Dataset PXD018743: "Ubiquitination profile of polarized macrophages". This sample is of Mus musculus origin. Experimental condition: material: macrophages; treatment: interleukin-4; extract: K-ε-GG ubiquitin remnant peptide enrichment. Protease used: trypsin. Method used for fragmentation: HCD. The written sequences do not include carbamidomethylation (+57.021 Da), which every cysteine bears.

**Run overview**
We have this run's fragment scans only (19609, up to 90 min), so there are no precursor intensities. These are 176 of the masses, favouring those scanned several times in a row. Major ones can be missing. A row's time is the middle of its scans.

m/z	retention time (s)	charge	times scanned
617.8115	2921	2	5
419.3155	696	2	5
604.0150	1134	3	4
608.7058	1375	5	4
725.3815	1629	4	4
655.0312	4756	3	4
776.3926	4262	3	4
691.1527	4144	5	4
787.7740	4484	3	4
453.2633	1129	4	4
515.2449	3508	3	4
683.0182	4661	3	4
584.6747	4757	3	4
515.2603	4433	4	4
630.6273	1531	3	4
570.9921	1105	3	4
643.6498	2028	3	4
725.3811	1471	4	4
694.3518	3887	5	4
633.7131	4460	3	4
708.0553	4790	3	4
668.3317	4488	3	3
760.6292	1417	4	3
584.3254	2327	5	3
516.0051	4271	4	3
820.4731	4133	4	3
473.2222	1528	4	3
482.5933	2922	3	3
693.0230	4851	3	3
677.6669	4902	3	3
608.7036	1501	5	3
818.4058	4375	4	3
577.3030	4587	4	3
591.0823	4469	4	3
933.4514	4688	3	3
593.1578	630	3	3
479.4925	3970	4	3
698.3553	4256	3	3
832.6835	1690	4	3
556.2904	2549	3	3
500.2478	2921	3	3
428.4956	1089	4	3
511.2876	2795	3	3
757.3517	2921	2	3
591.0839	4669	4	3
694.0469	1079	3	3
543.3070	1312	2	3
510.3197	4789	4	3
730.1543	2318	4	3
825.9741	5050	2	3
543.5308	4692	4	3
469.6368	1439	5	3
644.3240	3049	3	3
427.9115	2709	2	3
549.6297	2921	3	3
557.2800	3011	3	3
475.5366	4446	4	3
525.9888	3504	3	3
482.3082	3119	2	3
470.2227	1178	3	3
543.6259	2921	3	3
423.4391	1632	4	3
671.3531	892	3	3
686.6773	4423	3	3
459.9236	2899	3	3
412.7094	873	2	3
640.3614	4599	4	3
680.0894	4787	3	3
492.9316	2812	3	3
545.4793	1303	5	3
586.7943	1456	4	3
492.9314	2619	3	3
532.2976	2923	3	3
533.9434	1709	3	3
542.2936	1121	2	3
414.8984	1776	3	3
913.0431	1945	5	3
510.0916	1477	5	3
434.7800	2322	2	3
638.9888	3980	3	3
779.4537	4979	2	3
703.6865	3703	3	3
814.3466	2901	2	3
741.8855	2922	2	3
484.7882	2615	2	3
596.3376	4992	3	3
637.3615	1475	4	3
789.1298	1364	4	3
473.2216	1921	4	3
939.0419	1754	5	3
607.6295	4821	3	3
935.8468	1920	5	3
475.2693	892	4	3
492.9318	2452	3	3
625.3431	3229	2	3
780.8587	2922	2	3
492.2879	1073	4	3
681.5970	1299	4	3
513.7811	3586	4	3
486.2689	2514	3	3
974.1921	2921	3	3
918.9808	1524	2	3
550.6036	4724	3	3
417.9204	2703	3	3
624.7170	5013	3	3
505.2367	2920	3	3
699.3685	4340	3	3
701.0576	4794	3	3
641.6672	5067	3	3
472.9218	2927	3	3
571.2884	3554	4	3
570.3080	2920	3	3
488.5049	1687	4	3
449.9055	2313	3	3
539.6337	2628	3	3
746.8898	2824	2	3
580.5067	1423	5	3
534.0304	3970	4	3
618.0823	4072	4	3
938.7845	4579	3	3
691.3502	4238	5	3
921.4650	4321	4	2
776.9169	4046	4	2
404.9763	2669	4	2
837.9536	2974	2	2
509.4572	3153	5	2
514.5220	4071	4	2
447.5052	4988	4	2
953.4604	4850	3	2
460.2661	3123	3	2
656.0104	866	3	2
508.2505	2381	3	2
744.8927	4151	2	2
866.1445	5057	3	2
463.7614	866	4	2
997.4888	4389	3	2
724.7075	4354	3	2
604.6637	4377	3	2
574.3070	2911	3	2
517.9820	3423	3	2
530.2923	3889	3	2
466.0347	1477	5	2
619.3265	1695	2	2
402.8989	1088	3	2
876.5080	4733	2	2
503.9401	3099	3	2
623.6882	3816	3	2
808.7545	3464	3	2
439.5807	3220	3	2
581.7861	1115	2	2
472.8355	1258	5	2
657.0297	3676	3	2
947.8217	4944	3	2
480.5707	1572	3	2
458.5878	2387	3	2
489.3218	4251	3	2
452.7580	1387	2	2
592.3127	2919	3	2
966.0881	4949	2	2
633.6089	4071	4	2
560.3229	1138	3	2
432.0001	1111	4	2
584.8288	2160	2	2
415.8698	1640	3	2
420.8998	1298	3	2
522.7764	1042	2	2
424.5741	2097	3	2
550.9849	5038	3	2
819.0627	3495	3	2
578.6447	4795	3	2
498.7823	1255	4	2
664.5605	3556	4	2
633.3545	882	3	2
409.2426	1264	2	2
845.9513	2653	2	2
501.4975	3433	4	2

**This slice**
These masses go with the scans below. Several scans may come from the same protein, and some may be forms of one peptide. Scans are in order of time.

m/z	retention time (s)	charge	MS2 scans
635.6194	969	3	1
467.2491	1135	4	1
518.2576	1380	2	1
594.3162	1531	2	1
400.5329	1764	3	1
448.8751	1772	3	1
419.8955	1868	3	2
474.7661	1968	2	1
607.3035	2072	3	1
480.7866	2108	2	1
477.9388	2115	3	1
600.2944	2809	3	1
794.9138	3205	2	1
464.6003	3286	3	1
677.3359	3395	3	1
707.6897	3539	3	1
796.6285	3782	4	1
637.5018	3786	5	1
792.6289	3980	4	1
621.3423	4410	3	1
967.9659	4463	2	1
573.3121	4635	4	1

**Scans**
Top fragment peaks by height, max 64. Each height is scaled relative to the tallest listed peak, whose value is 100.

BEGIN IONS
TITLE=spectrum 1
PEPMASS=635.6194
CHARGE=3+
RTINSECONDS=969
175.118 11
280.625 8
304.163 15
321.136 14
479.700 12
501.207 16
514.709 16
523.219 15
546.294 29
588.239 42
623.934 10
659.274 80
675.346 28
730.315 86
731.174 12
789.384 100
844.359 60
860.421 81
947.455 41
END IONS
Best hit: RDDNSAANNSANEK[+114.0429]ER, 0.99
From: Eukaryotic translation initiation factor 4 gamma 2 (Eif4g2, Q62448)
Labelled peaks:
789.384	y5
730.315	b7
860.421	y6
659.274	b6
844.359	b8
588.239	b5
947.455	y7
546.294	y3
675.346	y4
514.709	b10-NH3²⁺
501.207	b4
523.219	b10²⁺
304.163	y2
321.136	b6-H2O²⁺
479.700	b9²⁺
175.118	y1

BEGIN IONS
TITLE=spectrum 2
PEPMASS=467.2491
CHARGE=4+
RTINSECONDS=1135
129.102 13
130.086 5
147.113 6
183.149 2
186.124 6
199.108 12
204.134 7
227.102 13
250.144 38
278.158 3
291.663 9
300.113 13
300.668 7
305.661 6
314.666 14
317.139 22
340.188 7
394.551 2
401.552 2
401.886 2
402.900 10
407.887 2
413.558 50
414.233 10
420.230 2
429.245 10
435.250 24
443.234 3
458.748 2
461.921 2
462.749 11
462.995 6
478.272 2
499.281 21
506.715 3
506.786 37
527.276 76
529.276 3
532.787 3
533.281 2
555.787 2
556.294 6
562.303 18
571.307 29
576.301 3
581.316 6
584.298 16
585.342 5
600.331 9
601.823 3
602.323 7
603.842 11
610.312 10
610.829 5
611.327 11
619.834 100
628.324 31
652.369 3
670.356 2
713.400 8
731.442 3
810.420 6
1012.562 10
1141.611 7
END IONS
Best hit: CRPLTPEGK[+114.0429]QRPQGK, 0.99
From: NPC intracellular cholesterol transporter 1 (Npc1, O35604)
Labelled peaks:
619.834	y10²⁺
527.276	b4
413.558	y10³⁺
506.786	y8²⁺
628.324	b5
571.307	y9²⁺
317.139	b2
499.281	a4
562.303	y9-H2O²⁺
314.666	b5²⁺
227.102	internal PE
129.102	y1-H2O
300.113	b2-NH3
199.108	internal TP
462.749	parent-H2O⁴⁺
610.312	b5-H2O
429.245	y4
1012.562	y8
600.331	a5
713.400	y6
204.134	y2
1141.611	y9
147.113	y1
186.124	y2-H2O
462.995	parent-NH3⁴⁺
305.661	b5-H2O²⁺
810.420	internal PEGK[+114.0429]QR
585.342	y5
610.829	y10-H2O²⁺
130.086	y1-NH3
670.356	y11²⁺
478.272	y7²⁺

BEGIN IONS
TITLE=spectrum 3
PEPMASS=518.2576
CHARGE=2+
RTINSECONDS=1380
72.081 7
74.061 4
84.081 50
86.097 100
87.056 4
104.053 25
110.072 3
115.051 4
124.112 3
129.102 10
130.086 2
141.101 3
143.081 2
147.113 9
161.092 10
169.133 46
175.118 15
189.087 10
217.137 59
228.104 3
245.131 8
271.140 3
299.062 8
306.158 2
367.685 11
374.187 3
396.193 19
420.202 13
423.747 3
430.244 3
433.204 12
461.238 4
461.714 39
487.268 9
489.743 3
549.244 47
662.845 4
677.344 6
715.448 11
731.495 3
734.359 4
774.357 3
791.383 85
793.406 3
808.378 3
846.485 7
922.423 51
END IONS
Best hit: IMK[+114.0429]ENMR, 0.99
From: Receptor-type tyrosine-protein phosphatase epsilon (Ptpre, P49446)
Labelled peaks:
86.097	immonium L/I
791.383	y5
217.137	a2
922.423	y6
549.244	y4
461.714	y6²⁺
104.053	immonium M
396.193	y5²⁺
175.118	y1
420.202	y3
487.268	b3
245.131	b2
87.056	immonium N
774.357	y5-NH3
374.187	internal MK[+114.0429]
306.158	y2

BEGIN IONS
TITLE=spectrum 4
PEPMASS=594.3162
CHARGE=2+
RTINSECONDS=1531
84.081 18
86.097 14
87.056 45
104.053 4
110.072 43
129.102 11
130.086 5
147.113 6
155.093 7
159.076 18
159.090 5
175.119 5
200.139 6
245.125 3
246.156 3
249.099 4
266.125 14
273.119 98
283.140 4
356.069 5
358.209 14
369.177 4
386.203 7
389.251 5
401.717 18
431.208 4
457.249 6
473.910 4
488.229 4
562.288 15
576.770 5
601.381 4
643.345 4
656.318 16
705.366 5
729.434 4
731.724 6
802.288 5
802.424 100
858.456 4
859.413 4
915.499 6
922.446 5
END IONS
Best hit: TGNLPANMK[+114.0429]K, 0.99
From: Receptor-type tyrosine-protein phosphatase epsilon (Ptpre, P49446) (or a close relative)
Labelled peaks:
802.424	y6
273.119	b3
87.056	immonium N
84.081	immonium K-NH3
159.076	b2
401.717	y6²⁺
656.318	internal PANMK[+114.0429]
358.209	a4
86.097	immonium L/I
129.102	y1-H2O
386.203	b4
147.113	y1
705.366	y5
389.251	y2
130.086	y1-NH3
369.177	b4-NH3
488.229	internal NMK[+114.0429]
283.140	internal PAN
104.053	immonium M
245.125	a3

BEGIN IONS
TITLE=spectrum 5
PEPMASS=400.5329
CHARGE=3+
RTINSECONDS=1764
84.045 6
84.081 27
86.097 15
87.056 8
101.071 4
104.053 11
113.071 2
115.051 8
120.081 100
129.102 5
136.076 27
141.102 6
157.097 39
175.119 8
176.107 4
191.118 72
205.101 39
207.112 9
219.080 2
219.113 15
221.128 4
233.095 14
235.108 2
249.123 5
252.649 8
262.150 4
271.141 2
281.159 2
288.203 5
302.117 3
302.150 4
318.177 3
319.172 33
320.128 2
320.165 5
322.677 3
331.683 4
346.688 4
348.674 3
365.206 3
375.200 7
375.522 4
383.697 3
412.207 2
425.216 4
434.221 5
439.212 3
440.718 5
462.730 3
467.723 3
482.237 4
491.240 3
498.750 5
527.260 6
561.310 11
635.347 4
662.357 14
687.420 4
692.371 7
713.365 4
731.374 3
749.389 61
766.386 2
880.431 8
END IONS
Best hit: AFTMSTK[+114.0429]GSR, 0.99
From: NPC intracellular cholesterol transporter 1 (Npc1, O35604)
Labelled peaks:
120.081	immonium F
191.118	a2
749.389	y6
205.101	internal TM-CO
319.172	y3
219.113	b2
662.357	y5
233.095	internal TM
561.310	y4
104.053	immonium M
880.431	y7
175.119	y1
375.200	y6²⁺
440.718	y7²⁺
249.123	internal FT
482.237	y8-H2O²⁺
221.128	internal FT-CO
262.150	y2
302.150	b3-H2O
331.683	y5²⁺
322.677	y5-H2O²⁺
491.240	y8²⁺
731.374	y6-H2O
302.117	internal TMS-H2O
320.128	internal TMS
219.080	internal MS
281.159	y4²⁺

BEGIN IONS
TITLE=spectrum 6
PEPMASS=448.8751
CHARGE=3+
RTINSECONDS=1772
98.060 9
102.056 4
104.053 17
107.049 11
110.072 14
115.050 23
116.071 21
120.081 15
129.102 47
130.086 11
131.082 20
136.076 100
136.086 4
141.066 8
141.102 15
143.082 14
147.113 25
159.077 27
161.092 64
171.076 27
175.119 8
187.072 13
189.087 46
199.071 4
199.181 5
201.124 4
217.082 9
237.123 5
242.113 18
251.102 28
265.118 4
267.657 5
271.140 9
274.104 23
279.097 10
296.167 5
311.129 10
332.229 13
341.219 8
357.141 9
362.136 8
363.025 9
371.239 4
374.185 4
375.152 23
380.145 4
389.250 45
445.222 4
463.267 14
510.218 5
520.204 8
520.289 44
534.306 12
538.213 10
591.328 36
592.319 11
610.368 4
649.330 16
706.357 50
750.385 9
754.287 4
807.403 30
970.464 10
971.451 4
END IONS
Best hit: TSADYTDAMK[+114.0429]K, 0.99
From: NPC intracellular cholesterol transporter 1 (Npc1, O35604)
Labelled peaks:
136.076	immonium Y
161.092	a2
706.357	y5
129.102	y1-H2O
189.087	b2
389.250	y2
520.289	y3
591.328	y4
807.403	y6
251.102	internal DY-CO
159.077	internal SA
171.076	b2-H2O
147.113	y1
274.104	internal SAD
375.152	b4
131.082	internal SA-CO
242.113	b3-H2O
104.053	immonium M
187.072	internal AD
130.086	y1-NH3
538.213	b5
970.464	y7
279.097	internal DY
217.082	internal TD
357.141	b4-H2O
141.066	internal SA-H2O
520.204	b5-H2O
362.136	internal DYT-H2O
510.218	a5
296.167	y4²⁺
237.123	internal YT-CO
371.239	y2-H2O
199.071	internal TD-H2O
374.185	internal MK[+114.0429]
265.118	internal YT
445.222	internal AMK[+114.0429]
754.287	b7
380.145	internal DYT

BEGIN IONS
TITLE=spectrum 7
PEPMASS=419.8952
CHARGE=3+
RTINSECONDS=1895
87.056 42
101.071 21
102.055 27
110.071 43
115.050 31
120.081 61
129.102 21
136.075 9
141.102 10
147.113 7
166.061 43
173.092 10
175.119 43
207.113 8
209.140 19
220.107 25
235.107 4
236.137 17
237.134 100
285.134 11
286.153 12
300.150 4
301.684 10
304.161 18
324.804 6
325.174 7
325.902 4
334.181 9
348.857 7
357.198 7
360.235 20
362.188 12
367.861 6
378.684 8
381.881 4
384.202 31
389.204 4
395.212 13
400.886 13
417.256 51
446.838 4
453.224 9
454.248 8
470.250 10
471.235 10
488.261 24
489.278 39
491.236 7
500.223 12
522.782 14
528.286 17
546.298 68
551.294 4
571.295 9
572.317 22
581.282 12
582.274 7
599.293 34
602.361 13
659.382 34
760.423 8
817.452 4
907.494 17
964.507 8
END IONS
Best hit: VHFSQLEK[+114.0429]R, 0.99
From: CST complex subunit CTC1 (Ctc1, Q5SUQ9)
Labelled peaks:
237.134	b2
546.298	y3
120.081	immonium F
417.256	y2
175.119	y1
110.071	immonium H
599.293	b5
659.382	y4
384.202	b3
102.055	immonium E
101.071	immonium Q
209.140	a2
528.286	y3-H2O
500.223	internal HFSQ
581.282	b5-H2O
285.134	internal HF
471.235	b4
571.295	y8-NH3²⁺
453.224	b4-H2O
207.113	internal FS-CO
235.107	internal FS
300.150	b5²⁺

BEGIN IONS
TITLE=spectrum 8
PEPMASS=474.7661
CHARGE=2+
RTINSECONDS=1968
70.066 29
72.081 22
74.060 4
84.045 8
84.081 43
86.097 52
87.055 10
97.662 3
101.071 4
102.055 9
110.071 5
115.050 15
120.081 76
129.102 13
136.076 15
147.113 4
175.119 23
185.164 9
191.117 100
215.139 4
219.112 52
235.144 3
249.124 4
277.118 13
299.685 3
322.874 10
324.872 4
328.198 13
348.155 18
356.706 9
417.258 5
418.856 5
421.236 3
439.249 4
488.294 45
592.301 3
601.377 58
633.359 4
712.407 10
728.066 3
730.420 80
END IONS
Best hit: AFEIAK[+114.0429]R, 0.99
From: Microfibrillar-associated protein 3-like (Mfap3l, Q9D3X9) (or a close relative)
Labelled peaks:
191.117	a2
730.420	y5
120.081	immonium F
601.377	y4
219.112	b2
86.097	immonium L/I
488.294	y3
175.119	y1
348.155	b3
277.118	internal FE
712.407	y5-H2O
102.055	immonium E
356.706	y5-H2O²⁺
84.045	immonium E-H2O
417.258	y2
439.249	y6²⁺
249.124	internal FE-CO

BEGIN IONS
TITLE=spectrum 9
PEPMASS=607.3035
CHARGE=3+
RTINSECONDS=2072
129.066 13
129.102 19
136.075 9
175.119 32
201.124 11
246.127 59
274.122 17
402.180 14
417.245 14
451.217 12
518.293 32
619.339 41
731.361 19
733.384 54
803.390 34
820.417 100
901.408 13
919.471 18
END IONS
Best hit: CLQK[+114.0429]GAEVSNTTLER, 0.99
From: Zinc phosphodiesterase ELAC protein 2 (Elac2, Q80Y81)
Labelled peaks:
820.417	y7
246.127	a2
733.384	y6
619.339	y5
803.390	y7-NH3
518.293	y4
175.119	y1
274.122	b2
417.245	y3
402.180	b3
129.066	internal GA
451.217	b7²⁺

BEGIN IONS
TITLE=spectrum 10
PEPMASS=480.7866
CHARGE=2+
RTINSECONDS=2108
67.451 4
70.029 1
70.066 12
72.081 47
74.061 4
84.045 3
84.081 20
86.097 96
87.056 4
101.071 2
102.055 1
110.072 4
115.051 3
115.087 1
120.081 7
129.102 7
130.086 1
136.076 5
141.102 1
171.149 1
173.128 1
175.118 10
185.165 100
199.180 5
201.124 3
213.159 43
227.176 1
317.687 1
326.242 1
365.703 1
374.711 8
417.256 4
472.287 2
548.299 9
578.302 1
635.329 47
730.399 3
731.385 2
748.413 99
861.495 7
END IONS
Best hit: VILSMK[+114.0429]R, 0.99
From: Receptor-type tyrosine-protein phosphatase epsilon (Ptpre, P49446)
Labelled peaks:
185.165	a2
748.413	y5
86.097	immonium L/I
635.329	y4
72.081	immonium V
213.159	b2
175.118	y1
548.299	y3
374.711	y5²⁺
861.495	y6
199.180	internal IL-CO
417.256	y2
201.124	internal LS
730.399	y5-H2O
731.385	y5-NH3
227.176	internal IL
326.242	b3
173.128	internal LS-CO
365.703	y5-H2O²⁺

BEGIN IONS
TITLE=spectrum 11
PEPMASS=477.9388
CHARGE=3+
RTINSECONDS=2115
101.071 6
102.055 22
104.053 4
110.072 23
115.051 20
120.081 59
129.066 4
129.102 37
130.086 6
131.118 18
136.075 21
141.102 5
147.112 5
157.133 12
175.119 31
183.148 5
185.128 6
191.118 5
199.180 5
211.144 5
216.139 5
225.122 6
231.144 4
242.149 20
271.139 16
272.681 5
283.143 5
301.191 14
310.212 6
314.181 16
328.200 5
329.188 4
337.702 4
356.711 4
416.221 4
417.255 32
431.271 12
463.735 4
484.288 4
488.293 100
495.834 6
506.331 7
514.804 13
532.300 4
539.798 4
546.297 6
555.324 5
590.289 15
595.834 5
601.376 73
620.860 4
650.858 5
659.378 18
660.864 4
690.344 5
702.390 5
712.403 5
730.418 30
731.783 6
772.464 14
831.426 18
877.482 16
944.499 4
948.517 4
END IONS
Against scan 8, this peptide measures about 483.28 Da heavier. Shared peaks include scan 8's y1, y2, y3, y4 and y5. Shifted by that mass: scan 8's b2 to 702.390 (b5 here), b3 to 831.426 (b6 here).
Best hit: LQK[+114.0429]AFEIAK[+114.0429]R, 0.90
From: Microfibrillar-associated protein 3-like (Mfap3l, Q9D3X9) (or a close relative)
Labelled peaks:
488.293	y3
601.376	y4
120.081	immonium F
417.255	y2
175.119	y1
730.418	y5
102.055	immonium E
242.149	b2
831.426	b6
314.181	internal K[+114.0429]A
877.482	y6
590.289	internal K[+114.0429]AFE
301.191	y4²⁺
157.133	internal IA-CO
185.128	internal IA
101.071	immonium Q
225.122	b2-NH3
712.403	y5-H2O
702.390	b5
595.834	y8²⁺
555.324	b4
650.858	y9-H2O²⁺
356.711	y5-H2O²⁺
948.517	y7
416.221	b6²⁺
484.288	b3

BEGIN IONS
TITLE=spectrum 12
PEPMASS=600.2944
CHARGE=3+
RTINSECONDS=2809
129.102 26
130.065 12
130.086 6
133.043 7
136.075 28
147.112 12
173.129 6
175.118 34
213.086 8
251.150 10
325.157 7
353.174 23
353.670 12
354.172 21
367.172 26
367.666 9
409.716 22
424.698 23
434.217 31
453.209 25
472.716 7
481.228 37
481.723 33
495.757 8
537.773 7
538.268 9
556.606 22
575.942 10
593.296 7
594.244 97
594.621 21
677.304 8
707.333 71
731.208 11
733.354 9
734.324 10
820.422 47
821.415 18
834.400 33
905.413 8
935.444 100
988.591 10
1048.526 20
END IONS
Best hit: QEK[+114.0429]NHLDILCCVR, 0.99
From: NPC intracellular cholesterol transporter 1 (Npc1, O35604)
Labelled peaks:
935.444	y7
594.244	y4
707.333	y5
820.422	y6
481.228	b7-H2O²⁺
175.118	y1
481.723	b7-NH3²⁺
434.217	y3
367.172	b5-H2O²⁺
594.621	parent-NH3³⁺
354.172	y5²⁺
1048.526	y8
734.324	b5-NH3
251.150	internal HL
367.666	b5-NH3²⁺
538.268	b8-NH3²⁺
593.296	y9²⁺
133.043	immonium C(cam)
537.773	b8-H2O²⁺

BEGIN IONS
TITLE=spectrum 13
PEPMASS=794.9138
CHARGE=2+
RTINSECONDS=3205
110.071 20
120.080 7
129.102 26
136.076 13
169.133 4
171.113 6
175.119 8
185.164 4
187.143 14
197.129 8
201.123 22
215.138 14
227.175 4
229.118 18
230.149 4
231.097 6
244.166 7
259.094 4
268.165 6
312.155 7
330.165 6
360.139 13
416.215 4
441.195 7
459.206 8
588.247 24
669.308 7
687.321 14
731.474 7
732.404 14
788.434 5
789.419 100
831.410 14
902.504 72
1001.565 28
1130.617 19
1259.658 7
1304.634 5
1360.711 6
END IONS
Best hit: DLTEEVIGSEVK[+114.0429]R, 0.99
From: Sialidase-3 (Neu3, Q9JMH7)
Labelled peaks:
789.419	y6
902.504	y7
1001.565	y8
588.247	b5
201.123	a2
1130.617	y9
229.118	b2
687.321	b6
732.404	y5
187.143	internal LT-CO
215.138	internal LT
360.139	internal TEE
175.119	y1
197.129	internal LT-H2O
459.206	b4
1259.658	y10
441.195	b4-H2O
669.308	b6-H2O
312.155	b3-H2O
231.097	internal TE
330.165	b3
171.113	internal IG
1360.711	y11
259.094	internal EE

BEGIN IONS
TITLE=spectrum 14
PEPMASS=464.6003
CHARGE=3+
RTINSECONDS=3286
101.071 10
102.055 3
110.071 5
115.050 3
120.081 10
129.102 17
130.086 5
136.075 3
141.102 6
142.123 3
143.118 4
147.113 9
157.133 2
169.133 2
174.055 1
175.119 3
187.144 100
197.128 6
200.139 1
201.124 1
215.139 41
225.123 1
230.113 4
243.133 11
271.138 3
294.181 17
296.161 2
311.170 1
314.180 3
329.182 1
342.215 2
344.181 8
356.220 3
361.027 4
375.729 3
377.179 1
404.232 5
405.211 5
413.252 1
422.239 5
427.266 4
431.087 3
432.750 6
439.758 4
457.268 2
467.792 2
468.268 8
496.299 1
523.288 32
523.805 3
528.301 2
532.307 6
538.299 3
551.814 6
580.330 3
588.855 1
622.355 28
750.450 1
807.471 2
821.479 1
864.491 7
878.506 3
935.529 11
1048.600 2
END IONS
Best hit: TLELAK[+114.0429]VTQFK, 0.99
From: Microfibrillar-associated protein 3-like (Mfap3l, Q9D3X9) (or a close relative)
Labelled peaks:
187.144	a2
215.139	b2
523.288	y4
622.355	y5
294.181	y2
129.102	y1-H2O
243.133	internal LE
935.529	y7
120.081	immonium F
101.071	immonium Q
147.113	y1
468.268	y7²⁺
344.181	b3
864.491	y6
432.750	y6²⁺
197.128	b2-H2O
130.086	y1-NH3
405.211	y3-NH3
404.232	y3-H2O
422.239	y3
427.266	internal LAK[+114.0429]
230.113	internal TQ
580.330	y9-H2O²⁺
314.180	internal AK[+114.0429]
102.055	immonium E
356.220	internal LEL
342.215	internal K[+114.0429]V
457.268	b4
528.301	b5
377.179	internal TQF
225.123	internal LE-H2O
413.252	internal AK[+114.0429]V
201.124	internal VT
329.182	internal VTQ
311.170	internal VTQ-H2O

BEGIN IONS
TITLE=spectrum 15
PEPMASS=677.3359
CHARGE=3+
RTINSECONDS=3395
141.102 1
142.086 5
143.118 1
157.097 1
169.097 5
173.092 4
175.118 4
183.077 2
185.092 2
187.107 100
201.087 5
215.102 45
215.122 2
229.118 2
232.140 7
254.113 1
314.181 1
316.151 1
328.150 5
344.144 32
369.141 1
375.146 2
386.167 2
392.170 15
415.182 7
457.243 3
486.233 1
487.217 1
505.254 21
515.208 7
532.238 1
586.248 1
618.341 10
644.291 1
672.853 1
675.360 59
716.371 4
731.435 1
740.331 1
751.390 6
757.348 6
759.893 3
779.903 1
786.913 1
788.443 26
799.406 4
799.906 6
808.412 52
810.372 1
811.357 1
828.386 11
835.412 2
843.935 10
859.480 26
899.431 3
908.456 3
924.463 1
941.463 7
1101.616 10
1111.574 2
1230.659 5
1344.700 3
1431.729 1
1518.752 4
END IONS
Best hit: DVEAPSSNEK[+114.0429]ALGLLCGR, 0.99
From: NPC intracellular cholesterol transporter 1 (Npc1, O35604)
Labelled peaks:
187.107	a2
675.360	y6
808.412	y14²⁺
215.102	b2
344.144	b3
859.480	y8
788.443	y7
505.254	y4
392.170	y3
843.935	y15²⁺
618.341	y5
1101.616	y9
415.182	b4
515.208	internal PSSNE
232.140	y2
799.906	y14-NH3²⁺
757.348	internal PSSNEK[+114.0429]
201.087	internal EA
169.097	internal AP
1230.659	y10
799.406	y14-H2O²⁺
716.371	y12²⁺
173.092	internal EA-CO
175.118	y1
908.456	y16²⁺
1344.700	y11
759.893	y13²⁺
386.167	internal PSSN
183.077	internal EA-H2O
185.092	internal PS
375.146	y3-NH3
229.118	internal VE
835.412	y15-NH3²⁺
316.151	a3
672.853	y11²⁺
1431.729	y12
141.102	internal AP-CO
314.181	internal K[+114.0429]A
157.097	internal PS-CO

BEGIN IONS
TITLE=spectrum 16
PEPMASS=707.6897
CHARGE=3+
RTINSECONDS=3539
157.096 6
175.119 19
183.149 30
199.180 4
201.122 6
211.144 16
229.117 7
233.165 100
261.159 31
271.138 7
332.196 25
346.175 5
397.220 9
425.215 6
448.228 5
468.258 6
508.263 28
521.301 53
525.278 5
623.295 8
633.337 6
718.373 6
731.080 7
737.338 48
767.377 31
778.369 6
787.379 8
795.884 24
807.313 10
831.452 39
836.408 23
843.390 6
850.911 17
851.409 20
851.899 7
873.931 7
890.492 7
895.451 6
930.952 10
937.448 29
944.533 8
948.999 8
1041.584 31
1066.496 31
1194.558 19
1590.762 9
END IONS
Best hit: FIAAQGPK[+114.0429]QETVNDFWR, 0.99
From: Receptor-type tyrosine-protein phosphatase epsilon (Ptpre, P49446)
Labelled peaks:
233.165	a2
737.338	y5
767.377	y11²⁺
1066.496	y8
261.159	b2
937.448	y7
508.263	y3
332.196	b3
795.884	y12²⁺
836.408	y6
851.409	y13-NH3²⁺
175.119	y1
1194.558	y9
850.911	y13-H2O²⁺
930.952	y15²⁺
1590.762	y12
397.220	internal GPK[+114.0429]
787.379	y12-NH3²⁺
623.295	y4
271.138	internal AAQ
468.258	internal PK[+114.0429]Q
201.122	internal TV
525.278	internal QGPK[+114.0429]

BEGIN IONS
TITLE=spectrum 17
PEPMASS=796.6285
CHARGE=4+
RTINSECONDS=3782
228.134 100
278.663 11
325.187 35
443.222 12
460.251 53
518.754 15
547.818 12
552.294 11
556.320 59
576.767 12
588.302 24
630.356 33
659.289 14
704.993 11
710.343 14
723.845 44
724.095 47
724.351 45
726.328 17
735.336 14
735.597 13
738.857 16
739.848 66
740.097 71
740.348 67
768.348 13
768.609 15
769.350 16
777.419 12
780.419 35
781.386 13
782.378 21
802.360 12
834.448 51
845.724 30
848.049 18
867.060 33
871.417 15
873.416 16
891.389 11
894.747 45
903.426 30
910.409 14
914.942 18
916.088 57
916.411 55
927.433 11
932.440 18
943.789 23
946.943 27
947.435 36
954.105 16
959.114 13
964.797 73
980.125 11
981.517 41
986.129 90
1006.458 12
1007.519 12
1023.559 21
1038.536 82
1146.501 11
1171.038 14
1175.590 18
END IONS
Best hit: INPLFGHLDM[+15.9949]HSGGQSGPM[+15.9949]HGFGFGLPTSR, 0.99
From: Branched-chain alpha-ketoacid dehydrogenase kinase (Bckdk, O55028)
Labelled peaks:
228.134	b2
986.129	y28³⁺
1038.536	y10
740.097	y28⁴⁺ iso1
740.348	y28⁴⁺ iso2
739.848	y28⁴⁺
916.088	y26³⁺
460.251	y4
834.448	y8
981.517	y9
325.187	b3
867.060	y25³⁺
630.356	y6
903.426	y18²⁺
946.943	y19²⁺
588.302	y11²⁺
782.378	y15²⁺
914.942	y19-CH4SO²⁺
848.049	y24³⁺
1175.590	y11
726.328	y21³⁺
738.857	y14²⁺
710.343	y13²⁺
1006.458	y20-H2O²⁺
1007.519	b9
777.419	y7
802.360	y23³⁺
443.222	y4-NH3
552.294	internal PLFGH
1146.501	y22²⁺
278.663	y5-NH3²⁺

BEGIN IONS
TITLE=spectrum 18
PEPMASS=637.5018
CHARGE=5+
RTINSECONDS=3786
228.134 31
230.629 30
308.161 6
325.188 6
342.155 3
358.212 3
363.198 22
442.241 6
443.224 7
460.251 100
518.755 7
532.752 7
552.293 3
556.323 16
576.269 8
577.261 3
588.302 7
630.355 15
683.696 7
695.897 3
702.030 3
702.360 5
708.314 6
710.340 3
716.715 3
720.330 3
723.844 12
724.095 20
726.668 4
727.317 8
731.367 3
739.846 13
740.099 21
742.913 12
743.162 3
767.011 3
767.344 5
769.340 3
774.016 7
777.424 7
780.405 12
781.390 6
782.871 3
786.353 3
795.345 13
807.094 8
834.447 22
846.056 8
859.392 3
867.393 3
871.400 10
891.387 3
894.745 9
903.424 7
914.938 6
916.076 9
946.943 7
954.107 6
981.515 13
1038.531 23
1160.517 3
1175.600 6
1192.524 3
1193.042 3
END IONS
Same neutral mass as scan 17, at another charge and at about the same time. Shared peaks include that scan's y9, y10, y11, y11²⁺, y13²⁺, y18²⁺, y19²⁺ and y26³⁺.
Best hit: INPLFGHLDM[+15.9949]HSGGQSGPM[+15.9949]HGFGFGLPTSR, 0.90
From: Branched-chain alpha-ketoacid dehydrogenase kinase (Bckdk, O55028)
Labelled peaks:
460.251	y4
228.134	b2
230.629	y4²⁺
1038.531	y10
363.198	y3
834.447	y8
630.355	y6
981.515	y9
916.076	y26³⁺
903.424	y18²⁺
946.943	y19²⁺
443.224	y4-NH3
777.424	y7
588.302	y11²⁺
308.161	b3-NH3
442.241	y4-H2O
325.188	b3
914.938	y19-CH4SO²⁺
1175.600	y11
358.212	internal PLF
710.340	y13²⁺
552.293	internal PLFGH
342.155	internal FGH

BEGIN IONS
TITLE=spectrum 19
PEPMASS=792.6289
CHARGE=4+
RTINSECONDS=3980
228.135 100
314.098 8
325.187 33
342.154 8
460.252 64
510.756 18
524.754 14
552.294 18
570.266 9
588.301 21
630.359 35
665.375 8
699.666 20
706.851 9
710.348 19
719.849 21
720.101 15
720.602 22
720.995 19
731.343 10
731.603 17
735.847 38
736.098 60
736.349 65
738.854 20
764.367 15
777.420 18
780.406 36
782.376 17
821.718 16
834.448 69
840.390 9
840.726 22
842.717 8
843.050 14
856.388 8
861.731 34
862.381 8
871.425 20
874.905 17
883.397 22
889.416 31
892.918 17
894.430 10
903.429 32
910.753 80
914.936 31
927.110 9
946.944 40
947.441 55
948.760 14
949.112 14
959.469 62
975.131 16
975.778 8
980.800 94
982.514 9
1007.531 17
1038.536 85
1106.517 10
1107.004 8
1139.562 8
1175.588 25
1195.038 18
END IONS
Against scan 18, the neutral mass is about 15.99 Da lighter. Shared peaks include that scan's y6, y7, y8, y10, y11, y11²⁺, y18²⁺ and y19²⁺. Shifted by that mass, divided by the ion's charge: that scan's y26³⁺ to 910.753.
Best hit: INPLFGHLDMHSGGQSGPM[+15.9949]HGFGFGLPTSR, 0.99
From: Branched-chain alpha-ketoacid dehydrogenase kinase (Bckdk, O55028)
Labelled peaks:
228.135	b2
980.800	y28³⁺
1038.536	y10
910.753	y26³⁺
834.448	y8
736.349	y28⁴⁺ iso2
460.252	y4
736.098	y28⁴⁺ iso1
947.441	y19²⁺ iso1
946.944	y19²⁺
735.847	y28⁴⁺
630.359	y6
861.731	y25³⁺
325.187	b3
903.429	y18²⁺
914.936	b18-NH3²⁺
1175.588	y11
588.301	y11²⁺
738.854	b14²⁺
871.425	y18-CH4SO²⁺
710.348	b13²⁺
720.995	y21³⁺
777.420	y7
552.294	internal PLFGH
1195.038	y23²⁺
874.905	b17²⁺
782.376	y15²⁺
1007.531	b9
843.050	y24³⁺ iso1
894.430	y18-H2O²⁺
665.375	internal PLFGHL
342.154	internal FGH
842.717	y24³⁺

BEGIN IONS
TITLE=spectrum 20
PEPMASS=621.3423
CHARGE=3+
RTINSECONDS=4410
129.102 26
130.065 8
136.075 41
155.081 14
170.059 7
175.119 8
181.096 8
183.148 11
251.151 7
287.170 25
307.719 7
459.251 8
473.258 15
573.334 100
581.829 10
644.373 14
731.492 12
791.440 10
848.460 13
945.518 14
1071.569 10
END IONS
Best hit: none found

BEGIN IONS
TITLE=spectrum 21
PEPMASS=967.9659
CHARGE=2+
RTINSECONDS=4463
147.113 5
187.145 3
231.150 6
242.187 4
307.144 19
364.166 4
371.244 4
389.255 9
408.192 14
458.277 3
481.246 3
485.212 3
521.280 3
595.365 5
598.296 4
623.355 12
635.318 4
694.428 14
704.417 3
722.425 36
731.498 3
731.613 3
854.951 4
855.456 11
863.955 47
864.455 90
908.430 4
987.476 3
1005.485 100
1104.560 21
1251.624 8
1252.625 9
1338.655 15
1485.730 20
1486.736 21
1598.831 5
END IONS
Best hit: no reliable match

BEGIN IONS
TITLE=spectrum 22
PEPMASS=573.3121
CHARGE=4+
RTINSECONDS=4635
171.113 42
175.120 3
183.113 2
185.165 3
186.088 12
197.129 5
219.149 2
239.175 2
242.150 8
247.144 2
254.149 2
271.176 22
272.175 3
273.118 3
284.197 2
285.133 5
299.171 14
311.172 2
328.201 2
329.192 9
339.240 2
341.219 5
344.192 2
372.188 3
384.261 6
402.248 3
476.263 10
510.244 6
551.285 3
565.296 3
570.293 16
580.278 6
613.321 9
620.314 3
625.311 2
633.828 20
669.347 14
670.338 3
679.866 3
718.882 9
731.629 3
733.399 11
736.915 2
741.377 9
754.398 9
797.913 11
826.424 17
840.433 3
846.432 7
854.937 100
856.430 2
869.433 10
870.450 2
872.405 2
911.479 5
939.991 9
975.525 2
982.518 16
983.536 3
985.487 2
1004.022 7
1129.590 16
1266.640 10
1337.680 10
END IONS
Best hit: AVIGAGIGGSAVAHFLQQHFGPR, 0.99
From: Prenylcysteine oxidase 1-like (Pcyox1l, Q8C7K6)
Labelled peaks:
854.937	y16²⁺
171.113	b2
633.828	y10²⁺
826.424	y15²⁺
1129.590	y9
982.518	y8
570.293	y16³⁺
669.347	y11²⁺
299.171	internal IGAG
186.088	internal GAG
797.913	y14²⁺
1337.680	y11
476.263	y4
1266.640	y10
869.433	y7
329.192	y3
741.377	y6
939.991	y18²⁺
718.882	y12²⁺
754.398	y13²⁺
613.321	y5
242.150	internal LQ
1004.022	y20²⁺
846.432	y16-NH3²⁺
911.479	y17²⁺
341.219	b4
285.133	internal HF
551.285	y15³⁺
272.175	y2
273.118	internal GGSA
565.296	y9²⁺
175.120	y1
284.197	b3
625.311	y10-NH3²⁺

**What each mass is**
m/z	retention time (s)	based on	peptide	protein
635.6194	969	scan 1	RDDNSAANNSANEK[+114.0429]ER	Eif4g2
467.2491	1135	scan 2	CRPLTPEGK[+114.0429]QRPQGK	Npc1
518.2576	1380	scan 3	IMK[+114.0429]ENMR	Ptpre
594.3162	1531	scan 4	TGNLPANMK[+114.0429]K	Ptpre (or a close relative)
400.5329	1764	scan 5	AFTMSTK[+114.0429]GSR	Npc1
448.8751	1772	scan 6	TSADYTDAMK[+114.0429]K	Npc1
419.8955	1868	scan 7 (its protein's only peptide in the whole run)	VHFSQLEK[+114.0429]R	Ctc1 (rests on one peptide)
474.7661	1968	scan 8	AFEIAK[+114.0429]R	Mfap3l (or a close relative)
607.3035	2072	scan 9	CLQK[+114.0429]GAEVSNTTLER	Elac2
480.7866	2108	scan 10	VILSMK[+114.0429]R	Ptpre
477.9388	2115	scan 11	LQK[+114.0429]AFEIAK[+114.0429]R	Mfap3l (or a close relative)
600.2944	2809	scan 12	QEK[+114.0429]NHLDILCCVR	Npc1
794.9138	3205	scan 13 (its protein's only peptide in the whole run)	DLTEEVIGSEVK[+114.0429]R	Neu3 (rests on one peptide)
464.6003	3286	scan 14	TLELAK[+114.0429]VTQFK	Mfap3l (or a close relative)
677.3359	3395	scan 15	DVEAPSSNEK[+114.0429]ALGLLCGR	Npc1
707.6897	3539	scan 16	FIAAQGPK[+114.0429]QETVNDFWR	Ptpre
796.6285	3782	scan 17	INPLFGHLDM[+15.9949]HSGGQSGPM[+15.9949]HGFGFGLPTSR	Bckdk
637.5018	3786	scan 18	INPLFGHLDM[+15.9949]HSGGQSGPM[+15.9949]HGFGFGLPTSR	Bckdk
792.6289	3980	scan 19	INPLFGHLDMHSGGQSGPM[+15.9949]HGFGFGLPTSR	Bckdk
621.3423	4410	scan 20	unknown	-
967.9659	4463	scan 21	unknown	-
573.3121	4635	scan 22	AVIGAGIGGSAVAHFLQQHFGPR	Pcyox1l

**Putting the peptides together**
- Scans 2, 5, 6, 12 and 15: 5 peptides of NPC intracellular cholesterol transporter 1 (Npc1, O35604). These scans cover residues 162-179, 790-802, 979-993, 1046-1056 and 1173-1182 of its 1277 residues.
- Scans 3, 4, 10 and 16: 4 peptides of Receptor-type tyrosine-protein phosphatase epsilon (Ptpre, P49446). These scans cover residues 203-219, 437-453 and 467-473 of its 699 residues. 1 of the peptides could also come from a close relative.
- Scans 8, 11 and 14: 3 peptides of Microfibrillar-associated protein 3-like (Mfap3l, Q9D3X9). These scans cover residues 198-207 and 216-226 of its 409 residues. Each could also come from a close relative.